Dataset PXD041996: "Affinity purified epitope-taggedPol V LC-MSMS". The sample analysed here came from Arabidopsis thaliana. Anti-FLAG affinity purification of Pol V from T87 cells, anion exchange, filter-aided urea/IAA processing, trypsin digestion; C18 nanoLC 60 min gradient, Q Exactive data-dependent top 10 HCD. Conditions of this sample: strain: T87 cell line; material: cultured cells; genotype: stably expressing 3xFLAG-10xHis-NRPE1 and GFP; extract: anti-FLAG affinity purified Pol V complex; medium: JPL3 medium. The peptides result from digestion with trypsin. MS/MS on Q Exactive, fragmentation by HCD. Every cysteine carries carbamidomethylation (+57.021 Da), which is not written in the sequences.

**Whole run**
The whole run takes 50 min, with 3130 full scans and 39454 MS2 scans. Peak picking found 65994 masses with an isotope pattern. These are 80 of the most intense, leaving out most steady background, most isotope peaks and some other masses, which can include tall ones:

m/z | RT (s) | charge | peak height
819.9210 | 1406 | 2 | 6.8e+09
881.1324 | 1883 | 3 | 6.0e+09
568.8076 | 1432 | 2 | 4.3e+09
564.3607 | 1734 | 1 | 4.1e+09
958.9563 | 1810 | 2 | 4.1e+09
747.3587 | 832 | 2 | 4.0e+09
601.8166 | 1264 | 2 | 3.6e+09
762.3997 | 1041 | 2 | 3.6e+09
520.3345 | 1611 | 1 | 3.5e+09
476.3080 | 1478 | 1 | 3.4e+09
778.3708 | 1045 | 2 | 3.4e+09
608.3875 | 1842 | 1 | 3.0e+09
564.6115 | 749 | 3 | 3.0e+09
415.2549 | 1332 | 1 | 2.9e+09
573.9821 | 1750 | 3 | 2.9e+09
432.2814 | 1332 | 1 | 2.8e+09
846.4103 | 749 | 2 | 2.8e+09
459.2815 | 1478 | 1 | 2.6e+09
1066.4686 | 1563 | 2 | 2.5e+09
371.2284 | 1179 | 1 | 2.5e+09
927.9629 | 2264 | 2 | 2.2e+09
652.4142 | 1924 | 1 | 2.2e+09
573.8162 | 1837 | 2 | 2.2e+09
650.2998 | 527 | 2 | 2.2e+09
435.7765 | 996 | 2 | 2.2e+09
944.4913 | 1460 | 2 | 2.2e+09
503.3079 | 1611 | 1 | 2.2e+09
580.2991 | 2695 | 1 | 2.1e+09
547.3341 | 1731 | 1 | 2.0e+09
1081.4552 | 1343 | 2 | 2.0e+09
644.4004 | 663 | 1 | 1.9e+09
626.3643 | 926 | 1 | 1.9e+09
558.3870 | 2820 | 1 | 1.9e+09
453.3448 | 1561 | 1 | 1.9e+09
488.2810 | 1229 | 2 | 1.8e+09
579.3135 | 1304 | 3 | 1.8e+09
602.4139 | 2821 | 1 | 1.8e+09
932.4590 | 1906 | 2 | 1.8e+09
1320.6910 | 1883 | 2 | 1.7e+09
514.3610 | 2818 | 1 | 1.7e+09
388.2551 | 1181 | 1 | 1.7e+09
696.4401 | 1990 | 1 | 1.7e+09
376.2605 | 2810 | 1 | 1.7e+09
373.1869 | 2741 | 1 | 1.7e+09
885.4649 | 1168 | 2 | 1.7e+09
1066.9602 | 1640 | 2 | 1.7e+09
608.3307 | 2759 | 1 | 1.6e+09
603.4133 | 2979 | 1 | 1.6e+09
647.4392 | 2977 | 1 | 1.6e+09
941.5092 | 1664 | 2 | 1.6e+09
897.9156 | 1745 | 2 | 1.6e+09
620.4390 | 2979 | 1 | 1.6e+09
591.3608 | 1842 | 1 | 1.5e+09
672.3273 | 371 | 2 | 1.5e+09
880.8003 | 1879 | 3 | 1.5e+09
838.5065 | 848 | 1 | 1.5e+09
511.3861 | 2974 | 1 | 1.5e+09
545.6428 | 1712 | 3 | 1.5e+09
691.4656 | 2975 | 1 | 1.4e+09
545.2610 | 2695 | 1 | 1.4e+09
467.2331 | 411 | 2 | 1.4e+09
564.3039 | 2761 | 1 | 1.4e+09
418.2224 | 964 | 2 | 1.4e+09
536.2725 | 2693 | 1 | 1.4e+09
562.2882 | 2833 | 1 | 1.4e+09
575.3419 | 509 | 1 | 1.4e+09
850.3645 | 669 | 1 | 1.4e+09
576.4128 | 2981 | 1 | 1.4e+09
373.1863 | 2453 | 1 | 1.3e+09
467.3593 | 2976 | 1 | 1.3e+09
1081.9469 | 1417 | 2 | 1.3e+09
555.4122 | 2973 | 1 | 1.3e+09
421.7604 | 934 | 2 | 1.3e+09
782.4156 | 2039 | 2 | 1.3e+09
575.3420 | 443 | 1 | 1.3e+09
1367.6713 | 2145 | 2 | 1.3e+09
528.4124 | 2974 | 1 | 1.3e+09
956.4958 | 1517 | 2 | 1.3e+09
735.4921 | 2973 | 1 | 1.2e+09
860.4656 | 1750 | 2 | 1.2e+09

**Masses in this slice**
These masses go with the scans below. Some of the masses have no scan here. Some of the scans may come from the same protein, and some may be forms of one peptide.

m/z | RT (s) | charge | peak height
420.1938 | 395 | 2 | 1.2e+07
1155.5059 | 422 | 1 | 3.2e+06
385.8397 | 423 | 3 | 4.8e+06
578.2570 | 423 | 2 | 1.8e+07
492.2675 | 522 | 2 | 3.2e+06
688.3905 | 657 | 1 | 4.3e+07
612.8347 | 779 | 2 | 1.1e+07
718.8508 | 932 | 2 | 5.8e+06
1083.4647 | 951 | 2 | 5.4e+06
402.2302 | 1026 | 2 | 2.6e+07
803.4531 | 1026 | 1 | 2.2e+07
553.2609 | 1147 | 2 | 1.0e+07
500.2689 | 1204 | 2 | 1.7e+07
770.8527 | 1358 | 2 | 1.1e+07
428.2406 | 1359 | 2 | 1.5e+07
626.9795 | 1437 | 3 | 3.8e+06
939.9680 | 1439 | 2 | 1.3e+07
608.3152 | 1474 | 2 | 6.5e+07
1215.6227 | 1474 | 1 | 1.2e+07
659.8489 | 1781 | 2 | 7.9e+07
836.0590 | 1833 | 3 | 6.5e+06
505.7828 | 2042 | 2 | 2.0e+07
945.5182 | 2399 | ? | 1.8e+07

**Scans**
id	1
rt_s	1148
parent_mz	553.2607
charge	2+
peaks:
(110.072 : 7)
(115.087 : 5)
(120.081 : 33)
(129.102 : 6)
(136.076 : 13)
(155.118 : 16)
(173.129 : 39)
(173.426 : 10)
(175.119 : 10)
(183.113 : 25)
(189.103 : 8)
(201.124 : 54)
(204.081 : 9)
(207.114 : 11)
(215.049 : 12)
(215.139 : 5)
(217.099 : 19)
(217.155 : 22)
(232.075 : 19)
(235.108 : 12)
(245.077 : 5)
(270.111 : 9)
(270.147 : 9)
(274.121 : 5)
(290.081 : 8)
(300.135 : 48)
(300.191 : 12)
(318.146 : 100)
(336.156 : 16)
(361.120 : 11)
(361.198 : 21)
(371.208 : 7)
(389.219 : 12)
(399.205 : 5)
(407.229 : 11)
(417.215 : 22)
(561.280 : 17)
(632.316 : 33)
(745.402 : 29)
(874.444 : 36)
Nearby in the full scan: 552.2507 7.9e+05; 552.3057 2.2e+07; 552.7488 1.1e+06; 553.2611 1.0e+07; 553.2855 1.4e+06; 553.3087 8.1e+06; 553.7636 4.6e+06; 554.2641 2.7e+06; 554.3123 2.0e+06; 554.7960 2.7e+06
Rank 1: ACELAAEWR - confident, 99%
From: 2-oxoglutarate dehydrogenase, mitochondrial (At3g55410, F4IWV2)
Labelled peaks:
874.444 → y7
632.316 → y5
745.402 → y6
361.198 → y2
232.075 → b2
561.280 → y4
361.120 → b3
175.119 → y1
204.081 → a2

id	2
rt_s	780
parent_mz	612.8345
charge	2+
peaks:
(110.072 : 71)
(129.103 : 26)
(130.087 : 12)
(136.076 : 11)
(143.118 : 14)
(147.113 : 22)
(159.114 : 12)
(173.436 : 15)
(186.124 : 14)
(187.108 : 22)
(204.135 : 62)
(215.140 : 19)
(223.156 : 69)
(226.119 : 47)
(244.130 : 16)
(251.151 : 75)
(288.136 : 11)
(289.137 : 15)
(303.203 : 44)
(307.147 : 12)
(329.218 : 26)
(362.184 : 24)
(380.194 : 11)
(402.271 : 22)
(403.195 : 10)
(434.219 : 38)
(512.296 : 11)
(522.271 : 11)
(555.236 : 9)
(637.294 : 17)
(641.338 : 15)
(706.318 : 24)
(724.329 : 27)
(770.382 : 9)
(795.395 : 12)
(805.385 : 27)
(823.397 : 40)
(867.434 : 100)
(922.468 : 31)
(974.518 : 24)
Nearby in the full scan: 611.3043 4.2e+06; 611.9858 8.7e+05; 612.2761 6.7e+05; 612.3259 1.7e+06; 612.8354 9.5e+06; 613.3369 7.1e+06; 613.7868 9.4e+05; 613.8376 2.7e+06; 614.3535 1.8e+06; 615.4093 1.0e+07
Rank 1: HLEAADSVVVGK - confident, 99%
From: 2-oxoglutarate dehydrogenase, mitochondrial (At3g55410, F4IWV2)
Labelled peaks:
251.151 → b2
110.072 → Imm-H
223.156 → a2
204.135 → y2
303.203 → y3
823.397 → b8
922.468 → b9
805.385 → b8-H2O
724.329 → b7
129.103 → y1-H2O
706.318 → b7-H2O
974.518 → y10
362.184 → b3-H2O
187.108 → y2-NH3
402.271 → y4
147.113 → y1
637.294 → b6
186.124 → y2-H2O
130.087 → y1-NH3
380.194 → b3
522.271 → b5
403.195 → b8-H2O²⁺

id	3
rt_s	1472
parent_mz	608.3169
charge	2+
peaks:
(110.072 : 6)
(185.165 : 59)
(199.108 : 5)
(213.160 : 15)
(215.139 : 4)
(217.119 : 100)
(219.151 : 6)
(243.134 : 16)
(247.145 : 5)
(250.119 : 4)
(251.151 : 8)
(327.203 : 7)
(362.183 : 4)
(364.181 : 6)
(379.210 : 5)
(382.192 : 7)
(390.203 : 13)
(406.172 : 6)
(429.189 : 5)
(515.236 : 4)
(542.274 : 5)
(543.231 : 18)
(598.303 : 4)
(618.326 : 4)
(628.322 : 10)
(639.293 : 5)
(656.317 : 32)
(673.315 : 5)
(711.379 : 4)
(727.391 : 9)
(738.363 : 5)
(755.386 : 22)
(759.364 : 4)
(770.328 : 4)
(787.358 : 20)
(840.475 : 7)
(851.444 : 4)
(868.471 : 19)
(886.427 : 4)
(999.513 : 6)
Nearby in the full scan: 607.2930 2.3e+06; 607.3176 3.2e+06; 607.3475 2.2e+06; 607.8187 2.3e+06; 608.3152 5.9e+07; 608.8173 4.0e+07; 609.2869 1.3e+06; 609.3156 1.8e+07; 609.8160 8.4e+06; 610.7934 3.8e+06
Rank 1: LVNYQHLMPT - confident, 99%
From: Large ribosomal subunit protein eL27y (RPL27B, Q8LCL3) (or a close relative)
Labelled peaks:
217.119 → y2
185.165 → a2
755.386 → b6
868.471 → b7
543.231 → internal-NYQH
213.160 → b2
727.391 → a6
251.151 → internal-HL
327.203 → b3
840.475 → a7
382.192 → internal-HLM
110.072 → Imm-H
999.513 → b8
406.172 → internal-NYQ
379.210 → internal-QHL
542.274 → internal-YQHL
199.108 → y2-H2O
738.363 → b6-NH3
429.189 → internal-YQH
598.303 → y5
618.326 → b5
851.444 → b7-NH3

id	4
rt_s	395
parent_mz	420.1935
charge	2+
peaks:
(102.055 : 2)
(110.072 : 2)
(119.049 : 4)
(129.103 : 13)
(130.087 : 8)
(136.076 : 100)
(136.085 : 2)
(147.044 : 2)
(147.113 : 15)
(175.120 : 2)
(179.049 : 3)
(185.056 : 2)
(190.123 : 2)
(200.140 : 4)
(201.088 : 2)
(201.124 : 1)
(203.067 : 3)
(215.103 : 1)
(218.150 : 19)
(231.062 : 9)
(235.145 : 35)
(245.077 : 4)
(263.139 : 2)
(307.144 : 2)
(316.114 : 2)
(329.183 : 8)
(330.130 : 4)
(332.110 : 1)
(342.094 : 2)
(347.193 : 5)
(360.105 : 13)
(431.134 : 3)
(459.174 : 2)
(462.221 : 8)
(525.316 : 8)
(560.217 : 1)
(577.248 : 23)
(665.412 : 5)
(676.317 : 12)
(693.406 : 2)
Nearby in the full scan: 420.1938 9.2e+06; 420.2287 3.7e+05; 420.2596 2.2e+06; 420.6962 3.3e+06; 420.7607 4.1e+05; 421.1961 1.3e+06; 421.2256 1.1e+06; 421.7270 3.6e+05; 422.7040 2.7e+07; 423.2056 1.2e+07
Rank 1: YVDDEAK - confident, 99%
From: DEAD-box ATP-dependent RNA helicase 56 (RH56, Q9LFN6) (or a close relative)
Labelled peaks:
136.076 → Imm-Y
235.145 → a2
577.248 → y5
218.150 → y2
147.113 → y1
360.105 → internal-DDE
129.103 → y1-H2O
676.317 → y6
231.062 → internal-DD
329.183 → y3-H2O
130.087 → y1-NH3
462.221 → y4
347.193 → y3
330.130 → internal-VDD
245.077 → internal-DE
200.140 → y2-H2O
203.067 → internal-DD-CO
316.114 → internal-DEA
102.055 → Imm-E
263.139 → b2
459.174 → internal-VDDE
201.088 → internal-EA
342.094 → internal-DDE-H2O
201.124 → y2-NH3
560.217 → y5-NH3
215.103 → internal-VD

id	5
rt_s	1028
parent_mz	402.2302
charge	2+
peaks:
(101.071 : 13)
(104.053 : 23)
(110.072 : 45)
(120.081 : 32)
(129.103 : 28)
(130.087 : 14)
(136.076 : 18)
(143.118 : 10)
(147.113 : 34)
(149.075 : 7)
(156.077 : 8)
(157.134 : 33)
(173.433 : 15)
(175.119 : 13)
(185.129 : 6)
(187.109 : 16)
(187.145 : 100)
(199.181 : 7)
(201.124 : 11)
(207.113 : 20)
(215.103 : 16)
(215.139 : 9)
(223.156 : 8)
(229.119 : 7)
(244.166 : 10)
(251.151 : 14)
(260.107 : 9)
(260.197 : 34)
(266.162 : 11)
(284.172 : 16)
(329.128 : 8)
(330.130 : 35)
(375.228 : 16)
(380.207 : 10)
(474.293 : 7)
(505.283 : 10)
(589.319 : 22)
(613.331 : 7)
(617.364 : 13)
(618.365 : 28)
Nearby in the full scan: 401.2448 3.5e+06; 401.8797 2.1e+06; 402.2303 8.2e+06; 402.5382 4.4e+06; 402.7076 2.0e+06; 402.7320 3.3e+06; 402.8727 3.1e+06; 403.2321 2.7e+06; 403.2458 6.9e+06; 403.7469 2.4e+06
Rank 1: TLDVDLK - confident, 99%
From: Large ribosomal subunit protein eL27y (RPL27B, Q8LCL3) (or a close relative)
Labelled peaks:
187.145 → a2
330.130 → internal-DVD
260.197 → y2
147.113 → y1
129.103 → y1-H2O
589.319 → y5
375.228 → y3
130.087 → y1-NH3
215.139 → b2
474.293 → y4

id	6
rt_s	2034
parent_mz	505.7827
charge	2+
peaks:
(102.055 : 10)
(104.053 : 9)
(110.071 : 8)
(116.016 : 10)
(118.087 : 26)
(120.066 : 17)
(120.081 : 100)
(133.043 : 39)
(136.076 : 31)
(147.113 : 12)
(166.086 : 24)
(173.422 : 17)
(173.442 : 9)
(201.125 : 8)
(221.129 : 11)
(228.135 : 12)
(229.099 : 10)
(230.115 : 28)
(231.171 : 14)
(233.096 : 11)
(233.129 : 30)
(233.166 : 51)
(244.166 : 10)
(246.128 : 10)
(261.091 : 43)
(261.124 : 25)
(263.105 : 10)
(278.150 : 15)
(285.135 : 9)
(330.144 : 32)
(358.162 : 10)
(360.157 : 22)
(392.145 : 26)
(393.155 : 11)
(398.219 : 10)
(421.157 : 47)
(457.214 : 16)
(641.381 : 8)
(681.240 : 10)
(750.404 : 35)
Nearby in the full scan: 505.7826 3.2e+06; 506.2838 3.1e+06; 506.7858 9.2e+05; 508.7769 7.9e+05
Rank 1: FIFDELVK - fairly confident, 90%
From: Dynamin-related protein 3B (DRP3B, Q8LFT2)
Labelled peaks:
120.081 → Imm-F
233.166 → a2
750.404 → y6
392.145 → internal-FDE
147.113 → y1
358.162 → internal-DEL
102.055 → Imm-E

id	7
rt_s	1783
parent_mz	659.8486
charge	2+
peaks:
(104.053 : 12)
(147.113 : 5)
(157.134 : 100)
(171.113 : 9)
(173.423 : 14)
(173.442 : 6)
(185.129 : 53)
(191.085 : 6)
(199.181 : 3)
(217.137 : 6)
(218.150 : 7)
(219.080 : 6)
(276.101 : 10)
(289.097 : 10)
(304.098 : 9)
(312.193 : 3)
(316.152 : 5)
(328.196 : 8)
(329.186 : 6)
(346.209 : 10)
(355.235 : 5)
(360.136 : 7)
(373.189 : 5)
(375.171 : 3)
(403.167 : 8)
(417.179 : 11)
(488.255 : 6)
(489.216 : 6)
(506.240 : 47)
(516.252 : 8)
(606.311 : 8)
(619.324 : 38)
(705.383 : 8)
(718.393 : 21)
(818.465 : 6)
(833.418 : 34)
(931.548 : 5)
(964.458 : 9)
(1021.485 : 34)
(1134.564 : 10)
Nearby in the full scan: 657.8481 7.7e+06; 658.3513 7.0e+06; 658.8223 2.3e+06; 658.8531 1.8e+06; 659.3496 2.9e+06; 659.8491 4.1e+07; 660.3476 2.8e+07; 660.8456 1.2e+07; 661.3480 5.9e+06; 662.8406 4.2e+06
Rank 1: AILGMDVICQAK - confident, 99%
From: DEAD-box ATP-dependent RNA helicase 56 (RH56, Q9LFN6)
Labelled peaks:
157.134 → a2
185.129 → b2
506.240 → y4
619.324 → y5
1021.485 → y9
833.418 → y7
718.393 → y6
104.053 → Imm-M
417.179 → internal-LGMD
346.209 → y3
1134.564 → y10
289.097 → internal-CQ
304.098 → internal-GMD
964.458 → y8
171.113 → internal-LG
328.196 → y3-H2O
403.167 → internal-GMDV
360.136 → internal-CQA
218.150 → y2
329.186 → y3-NH3
489.216 → y4-NH3
355.235 → b4
373.189 → internal-VIC
147.113 → y1

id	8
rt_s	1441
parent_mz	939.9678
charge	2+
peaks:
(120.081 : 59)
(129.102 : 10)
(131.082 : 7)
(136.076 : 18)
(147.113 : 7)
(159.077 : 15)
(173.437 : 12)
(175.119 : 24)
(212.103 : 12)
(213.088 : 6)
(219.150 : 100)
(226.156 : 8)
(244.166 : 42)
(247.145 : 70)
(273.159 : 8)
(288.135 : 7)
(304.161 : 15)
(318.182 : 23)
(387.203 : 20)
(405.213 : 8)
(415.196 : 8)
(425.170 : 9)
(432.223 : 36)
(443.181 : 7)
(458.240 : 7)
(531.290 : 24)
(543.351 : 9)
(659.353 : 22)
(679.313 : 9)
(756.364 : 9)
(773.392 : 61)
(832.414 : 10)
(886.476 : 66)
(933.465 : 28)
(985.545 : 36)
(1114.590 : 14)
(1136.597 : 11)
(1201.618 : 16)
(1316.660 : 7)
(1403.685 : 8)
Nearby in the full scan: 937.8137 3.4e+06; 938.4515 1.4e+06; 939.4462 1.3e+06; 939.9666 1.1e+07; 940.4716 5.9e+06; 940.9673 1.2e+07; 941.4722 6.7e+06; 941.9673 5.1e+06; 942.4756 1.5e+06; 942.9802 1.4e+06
Rank 1: FVASASDSEVLNQVQER - confident, 99%
From: DEAD-box ATP-dependent RNA helicase 56 (RH56, Q9LFN6) (or a close relative)
Labelled peaks:
219.150 → a2
247.145 → b2
886.476 → y7
773.392 → y6
120.081 → Imm-F
432.223 → y3
985.545 → y8
175.119 → y1
531.290 → y4
318.182 → b3
659.353 → y5
387.203 → b4-H2O
1201.618 → y10
159.077 → internal-AS
304.161 → y2
1114.590 → y9
756.364 → y6-NH3
1403.685 → y12
405.213 → b4
415.196 → y3-NH3
1316.660 → y11
458.240 → b5-H2O
131.082 → internal-AS-CO

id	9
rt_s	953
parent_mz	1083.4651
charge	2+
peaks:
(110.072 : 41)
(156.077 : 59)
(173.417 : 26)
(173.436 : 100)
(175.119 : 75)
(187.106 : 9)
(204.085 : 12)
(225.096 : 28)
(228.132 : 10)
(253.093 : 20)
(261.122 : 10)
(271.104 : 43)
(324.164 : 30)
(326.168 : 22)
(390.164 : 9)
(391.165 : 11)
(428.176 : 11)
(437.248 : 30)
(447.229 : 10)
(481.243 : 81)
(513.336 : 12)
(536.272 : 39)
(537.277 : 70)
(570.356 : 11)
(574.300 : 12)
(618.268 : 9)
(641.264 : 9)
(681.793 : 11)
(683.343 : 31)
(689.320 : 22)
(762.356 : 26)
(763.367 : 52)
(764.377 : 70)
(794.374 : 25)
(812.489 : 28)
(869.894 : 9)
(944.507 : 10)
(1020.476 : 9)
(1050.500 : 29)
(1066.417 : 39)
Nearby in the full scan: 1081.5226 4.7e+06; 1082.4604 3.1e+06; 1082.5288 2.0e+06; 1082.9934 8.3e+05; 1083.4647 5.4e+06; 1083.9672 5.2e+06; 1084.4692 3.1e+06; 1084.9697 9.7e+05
Rank 1: HSVLHDQETGEEYCPLDH - confident, 99%
From: 2-oxoglutarate dehydrogenase, mitochondrial (At3g55410, F4IWV2)
Labelled peaks:
481.243 → y4
156.077 → y1
271.104 → y2
110.072 → Imm-H
324.164 → b3
437.248 → b4
225.096 → b2
326.168 → internal-PLD
689.320 → b6
253.093 → y2-H2O
574.300 → b5
681.793 → b12²⁺
641.264 → y5

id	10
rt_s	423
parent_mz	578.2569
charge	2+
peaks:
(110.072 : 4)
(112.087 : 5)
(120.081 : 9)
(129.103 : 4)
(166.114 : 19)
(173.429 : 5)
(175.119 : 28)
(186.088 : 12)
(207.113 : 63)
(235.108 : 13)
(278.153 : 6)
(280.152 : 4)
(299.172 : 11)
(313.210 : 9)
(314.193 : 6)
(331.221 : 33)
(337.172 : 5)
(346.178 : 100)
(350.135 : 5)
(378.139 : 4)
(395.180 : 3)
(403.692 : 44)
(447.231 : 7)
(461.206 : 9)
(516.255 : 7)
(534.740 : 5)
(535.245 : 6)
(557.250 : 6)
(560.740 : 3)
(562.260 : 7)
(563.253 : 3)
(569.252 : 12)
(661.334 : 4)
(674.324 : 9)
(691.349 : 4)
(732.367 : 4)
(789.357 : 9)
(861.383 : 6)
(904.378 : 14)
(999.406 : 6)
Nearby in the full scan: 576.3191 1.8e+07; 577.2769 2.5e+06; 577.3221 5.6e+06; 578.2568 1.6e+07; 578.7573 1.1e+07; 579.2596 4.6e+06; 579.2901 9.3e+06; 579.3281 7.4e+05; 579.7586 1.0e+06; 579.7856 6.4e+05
Rank 1: SFDDGTSDRR - confident, 99%
From: Large ribosomal subunit protein eL27y (RPL27B, Q8LCL3)
Labelled peaks:
346.178 → y6²⁺
207.113 → a2
403.692 → y7²⁺
331.221 → y2
175.119 → y1
904.378 → y8-NH3
235.108 → b2
569.252 → precursor-H2O²⁺
674.324 → y6-NH3
120.081 → Imm-F
461.206 → y8²⁺
313.210 → y2-H2O
789.357 → y7-NH3
516.255 → y4-NH3
314.193 → y2-NH3
535.245 → y9²⁺ 13C
337.172 → y6-H2O²⁺
350.135 → b3
534.740 → y9²⁺
112.087 → Imm-R-NH3
691.349 → y6
395.180 → y7-NH3²⁺

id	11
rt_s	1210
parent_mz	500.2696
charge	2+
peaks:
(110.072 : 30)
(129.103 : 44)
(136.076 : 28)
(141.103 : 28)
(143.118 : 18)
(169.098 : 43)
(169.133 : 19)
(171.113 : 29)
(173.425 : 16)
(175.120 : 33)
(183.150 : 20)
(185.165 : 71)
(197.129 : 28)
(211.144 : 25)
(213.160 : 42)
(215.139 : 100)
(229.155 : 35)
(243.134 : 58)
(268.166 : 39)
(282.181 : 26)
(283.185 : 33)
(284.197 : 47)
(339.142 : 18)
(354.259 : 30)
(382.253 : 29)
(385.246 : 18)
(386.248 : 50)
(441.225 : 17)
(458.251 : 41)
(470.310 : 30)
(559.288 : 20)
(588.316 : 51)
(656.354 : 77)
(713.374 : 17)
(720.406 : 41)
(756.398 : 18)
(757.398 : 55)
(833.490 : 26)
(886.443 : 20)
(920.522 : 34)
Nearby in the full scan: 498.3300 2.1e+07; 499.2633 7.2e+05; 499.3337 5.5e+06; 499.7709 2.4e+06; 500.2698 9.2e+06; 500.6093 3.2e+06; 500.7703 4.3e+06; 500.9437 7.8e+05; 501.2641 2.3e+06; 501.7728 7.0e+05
Rank 1: IETPTPWR - confident, 99%
From: 2-oxoglutarate dehydrogenase, mitochondrial (At3g55410, F4IWV2)
Labelled peaks:
215.139 → a2
656.354 → y5
243.134 → b2
757.398 → y6
458.251 → y3
175.120 → y1
886.443 → y7
441.225 → y3-NH3

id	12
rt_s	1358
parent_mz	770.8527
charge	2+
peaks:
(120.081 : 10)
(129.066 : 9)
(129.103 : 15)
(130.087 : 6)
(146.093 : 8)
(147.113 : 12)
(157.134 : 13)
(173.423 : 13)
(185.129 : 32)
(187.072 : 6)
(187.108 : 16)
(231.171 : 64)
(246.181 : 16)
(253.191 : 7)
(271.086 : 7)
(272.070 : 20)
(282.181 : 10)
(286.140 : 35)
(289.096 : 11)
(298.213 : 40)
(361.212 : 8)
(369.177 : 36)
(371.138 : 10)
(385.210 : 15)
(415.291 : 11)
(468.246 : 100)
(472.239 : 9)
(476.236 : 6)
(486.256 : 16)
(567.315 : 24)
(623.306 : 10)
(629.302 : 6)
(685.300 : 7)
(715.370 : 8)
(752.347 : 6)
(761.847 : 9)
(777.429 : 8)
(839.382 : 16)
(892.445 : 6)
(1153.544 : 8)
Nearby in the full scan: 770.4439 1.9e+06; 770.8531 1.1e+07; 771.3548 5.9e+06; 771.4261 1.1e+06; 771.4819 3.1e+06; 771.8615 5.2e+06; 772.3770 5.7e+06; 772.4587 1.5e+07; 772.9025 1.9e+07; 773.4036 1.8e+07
Rank 1: QCVSNLSEFDDVK - confident, 99%
From: a variant or close relative of 2-oxoglutarate dehydrogenase, mitochondrial (At3g55410, F4IWV2)
Labelled peaks:
272.070 → b2-NH3
839.382 → y7
246.181 → y2
129.103 → y1-H2O
147.113 → y1
289.096 → b2
371.138 → b3-NH3
623.306 → y5
120.081 → Imm-F
761.847 → precursor-H2O²⁺
361.212 → y3
1153.544 → y10
685.300 → b6-NH3
271.086 → b2-H2O
752.347 → y6
130.087 → y1-NH3
476.236 → y4

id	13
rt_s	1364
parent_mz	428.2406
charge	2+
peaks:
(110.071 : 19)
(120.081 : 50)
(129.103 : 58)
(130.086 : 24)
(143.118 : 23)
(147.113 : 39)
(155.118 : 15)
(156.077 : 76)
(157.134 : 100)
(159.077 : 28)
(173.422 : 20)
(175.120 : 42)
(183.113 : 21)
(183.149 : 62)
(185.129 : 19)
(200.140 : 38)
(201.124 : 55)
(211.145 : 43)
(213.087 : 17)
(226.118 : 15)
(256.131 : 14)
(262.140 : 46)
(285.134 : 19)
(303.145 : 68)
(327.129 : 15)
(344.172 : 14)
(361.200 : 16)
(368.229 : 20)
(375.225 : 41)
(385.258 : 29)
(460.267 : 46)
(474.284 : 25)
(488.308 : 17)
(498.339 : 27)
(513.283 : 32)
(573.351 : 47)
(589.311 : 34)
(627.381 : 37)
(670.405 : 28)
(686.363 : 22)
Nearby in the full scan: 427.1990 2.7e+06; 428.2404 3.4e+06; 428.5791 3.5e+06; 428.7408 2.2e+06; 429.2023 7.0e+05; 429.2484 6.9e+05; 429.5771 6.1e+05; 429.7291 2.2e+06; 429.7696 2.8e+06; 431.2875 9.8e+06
Rank 1: ALSAPIFH - confident, 98%
From: 2-oxoglutarate dehydrogenase, mitochondrial (At3g55410, F4IWV2)
Labelled peaks:
157.134 → a2
156.077 → y1
303.145 → y2
120.081 → Imm-F
513.283 → y4
285.134 → y2-H2O
110.071 → Imm-H
185.129 → b2
256.131 → internal-SAP

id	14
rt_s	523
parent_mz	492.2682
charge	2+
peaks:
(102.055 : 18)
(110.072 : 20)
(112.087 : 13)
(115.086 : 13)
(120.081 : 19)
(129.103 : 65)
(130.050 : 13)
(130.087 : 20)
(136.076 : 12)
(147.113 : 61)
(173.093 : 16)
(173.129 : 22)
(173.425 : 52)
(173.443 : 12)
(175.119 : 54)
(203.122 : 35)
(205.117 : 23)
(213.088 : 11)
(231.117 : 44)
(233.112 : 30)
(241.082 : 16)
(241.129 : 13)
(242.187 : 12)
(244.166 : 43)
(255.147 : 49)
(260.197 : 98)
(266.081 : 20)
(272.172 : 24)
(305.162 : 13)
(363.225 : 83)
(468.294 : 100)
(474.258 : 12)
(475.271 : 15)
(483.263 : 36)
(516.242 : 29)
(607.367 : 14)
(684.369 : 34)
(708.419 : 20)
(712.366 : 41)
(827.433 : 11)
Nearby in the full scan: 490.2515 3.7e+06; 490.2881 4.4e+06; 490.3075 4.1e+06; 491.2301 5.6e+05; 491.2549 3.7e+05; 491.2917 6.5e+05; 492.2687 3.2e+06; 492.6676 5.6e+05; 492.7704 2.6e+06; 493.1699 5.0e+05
Rank 1: (+42.01)-SETRPVPR - confident, 99%
From: At1g05205 (At1g05205, Q8LG56)
Labelled peaks:
468.294 → y4
363.225 → y6²⁺
175.119 → y1
255.147 → y2-NH3
712.366 → b6
483.263 → precursor-H2O²⁺
684.369 → a6
516.242 → b4
272.172 → y2
708.419 → y6-NH3
102.055 → a1
241.082 → b2-H2O
607.367 → y5-NH3
130.050 → b1
112.087 → Imm-R-NH3

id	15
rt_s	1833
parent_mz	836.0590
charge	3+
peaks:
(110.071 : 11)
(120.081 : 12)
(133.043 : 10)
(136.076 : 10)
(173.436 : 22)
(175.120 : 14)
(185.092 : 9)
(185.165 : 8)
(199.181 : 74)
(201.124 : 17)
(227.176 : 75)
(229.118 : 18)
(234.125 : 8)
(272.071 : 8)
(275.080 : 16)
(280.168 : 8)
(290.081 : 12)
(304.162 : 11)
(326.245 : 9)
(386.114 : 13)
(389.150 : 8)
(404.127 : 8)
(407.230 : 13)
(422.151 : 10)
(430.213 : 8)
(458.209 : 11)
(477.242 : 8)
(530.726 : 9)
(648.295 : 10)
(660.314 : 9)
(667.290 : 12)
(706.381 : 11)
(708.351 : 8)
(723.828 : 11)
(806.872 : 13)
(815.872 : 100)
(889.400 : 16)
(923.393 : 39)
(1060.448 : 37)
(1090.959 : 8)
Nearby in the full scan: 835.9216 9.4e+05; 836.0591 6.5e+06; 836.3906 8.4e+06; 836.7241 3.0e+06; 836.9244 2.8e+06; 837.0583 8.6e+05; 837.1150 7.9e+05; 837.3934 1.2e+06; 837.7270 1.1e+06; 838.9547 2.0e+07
Rank 1: LLVECNFPSICIHSGMSQEER - confident, 99%
From: DEAD-box ATP-dependent RNA helicase 56 (RH56, Q9LFN6) (or a close relative)
Labelled peaks:
815.872 → y14²⁺
227.176 → b2
199.181 → a2
923.393 → y8
1060.448 → y9
229.118 → internal-VE
201.124 → internal-SI
275.080 → internal-CN
889.400 → y15²⁺
175.120 → y1
386.114 → internal-ECN-H2O
806.872 → y14-H2O²⁺
120.081 → Imm-F
667.290 → y11²⁺
290.081 → internal-EC
458.209 → internal-PSIC
110.071 → Imm-H
304.162 → y2
723.828 → y12²⁺
422.151 → internal-CNF
133.043 → Imm-C(cam)
648.295 → y5
530.726 → y9²⁺
326.245 → b3
185.092 → internal-PS
404.127 → internal-ECN
272.071 → internal-EC-H2O
1090.959 → y18²⁺
708.351 → internal-PSICIH
389.150 → internal-VEC

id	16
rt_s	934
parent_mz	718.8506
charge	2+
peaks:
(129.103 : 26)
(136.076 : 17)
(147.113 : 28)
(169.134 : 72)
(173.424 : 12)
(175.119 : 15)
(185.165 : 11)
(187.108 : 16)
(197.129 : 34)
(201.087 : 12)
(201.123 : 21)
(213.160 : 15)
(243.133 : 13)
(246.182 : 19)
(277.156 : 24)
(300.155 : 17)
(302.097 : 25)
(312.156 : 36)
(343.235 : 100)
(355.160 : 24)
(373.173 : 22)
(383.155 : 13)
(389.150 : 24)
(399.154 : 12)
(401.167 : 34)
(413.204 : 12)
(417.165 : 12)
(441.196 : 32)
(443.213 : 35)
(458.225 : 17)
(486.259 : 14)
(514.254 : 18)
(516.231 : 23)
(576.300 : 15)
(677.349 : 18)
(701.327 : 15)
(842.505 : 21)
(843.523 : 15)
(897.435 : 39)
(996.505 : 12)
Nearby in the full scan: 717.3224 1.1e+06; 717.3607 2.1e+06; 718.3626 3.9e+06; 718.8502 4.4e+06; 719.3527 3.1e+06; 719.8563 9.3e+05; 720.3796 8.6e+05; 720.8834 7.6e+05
Rank 1: PVDEVGYTGTGDVK - confident, 99%
From: 2-oxoglutarate dehydrogenase, mitochondrial (At3g55410, F4IWV2)
Labelled peaks:
169.134 → a2
897.435 → y9
312.156 → b3
443.213 → internal-VDEV
401.167 → internal-DEVG
197.129 → b2
441.196 → b4
147.113 → y1
129.103 → y1-H2O
373.173 → internal-TGDV
246.182 → y2
677.349 → y7
136.076 → Imm-Y
576.300 → y6
413.204 → a4
996.505 → y10

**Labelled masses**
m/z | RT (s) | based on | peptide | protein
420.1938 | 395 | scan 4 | YVDDEAK | RH56 (or a close relative)
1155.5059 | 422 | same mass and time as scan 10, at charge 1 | SFDDGTSDRR | RPL27B
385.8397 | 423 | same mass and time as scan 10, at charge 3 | SFDDGTSDRR | RPL27B
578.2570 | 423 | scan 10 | SFDDGTSDRR | RPL27B
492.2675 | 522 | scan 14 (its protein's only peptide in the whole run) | (+42.01)-SETRPVPR | At1g05205 (Q8LG56) (rests on one peptide)
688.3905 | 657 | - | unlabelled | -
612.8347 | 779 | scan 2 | HLEAADSVVVGK | 2-oxoglutarate dehydrogenase, mitochondrial (F4IWV2)
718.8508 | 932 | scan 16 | PVDEVGYTGTGDVK | 2-oxoglutarate dehydrogenase, mitochondrial (F4IWV2)
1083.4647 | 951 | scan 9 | HSVLHDQETGEEYCPLDH | 2-oxoglutarate dehydrogenase, mitochondrial (F4IWV2)
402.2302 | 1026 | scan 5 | TLDVDLK | RPL27B (or a close relative)
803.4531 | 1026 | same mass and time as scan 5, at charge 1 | TLDVDLK | RPL27B (or a close relative)
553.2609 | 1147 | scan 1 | ACELAAEWR | 2-oxoglutarate dehydrogenase, mitochondrial (F4IWV2)
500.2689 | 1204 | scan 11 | IETPTPWR | 2-oxoglutarate dehydrogenase, mitochondrial (F4IWV2)
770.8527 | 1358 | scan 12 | QCVSNLSEFDDVK | a variant or close relative of 2-oxoglutarate dehydrogenase, mitochondrial (F4IWV2)
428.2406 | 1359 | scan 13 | ALSAPIFH | 2-oxoglutarate dehydrogenase, mitochondrial (F4IWV2)
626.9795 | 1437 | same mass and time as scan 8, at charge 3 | FVASASDSEVLNQVQER | RH56 (or a close relative)
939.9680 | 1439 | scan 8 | FVASASDSEVLNQVQER | RH56 (or a close relative)
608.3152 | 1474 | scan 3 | LVNYQHLMPT | RPL27B (or a close relative)
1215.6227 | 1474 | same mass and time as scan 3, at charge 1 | LVNYQHLMPT | RPL27B (or a close relative)
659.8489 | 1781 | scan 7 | AILGMDVICQAK | RH56
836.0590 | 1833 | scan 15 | LLVECNFPSICIHSGMSQEER | RH56 (or a close relative)
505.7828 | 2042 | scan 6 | FIFDELVK | DRP3B
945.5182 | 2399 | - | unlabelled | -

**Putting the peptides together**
- Scans 1, 2, 9, 11, 12, 13 and 16: 7 peptides of 2-oxoglutarate dehydrogenase, mitochondrial (At3g55410, F4IWV2) or of its close relatives.
- Scans 3, 5 and 10: 3 peptides of Large ribosomal subunit protein eL27y (RPL27B, Q8LCL3). These scans cover residues 28-37, 74-83 and 86-92 of its 135 residues. 2 of the peptides could also come from a close relative.
- Scans 4, 7, 8 and 15: 4 peptides of DEAD-box ATP-dependent RNA helicase 56 (RH56, Q9LFN6). These scans cover residues 80-91, 251-257, 307-327 and 391-407 of its 427 residues. 3 of the peptides could also come from a close relative.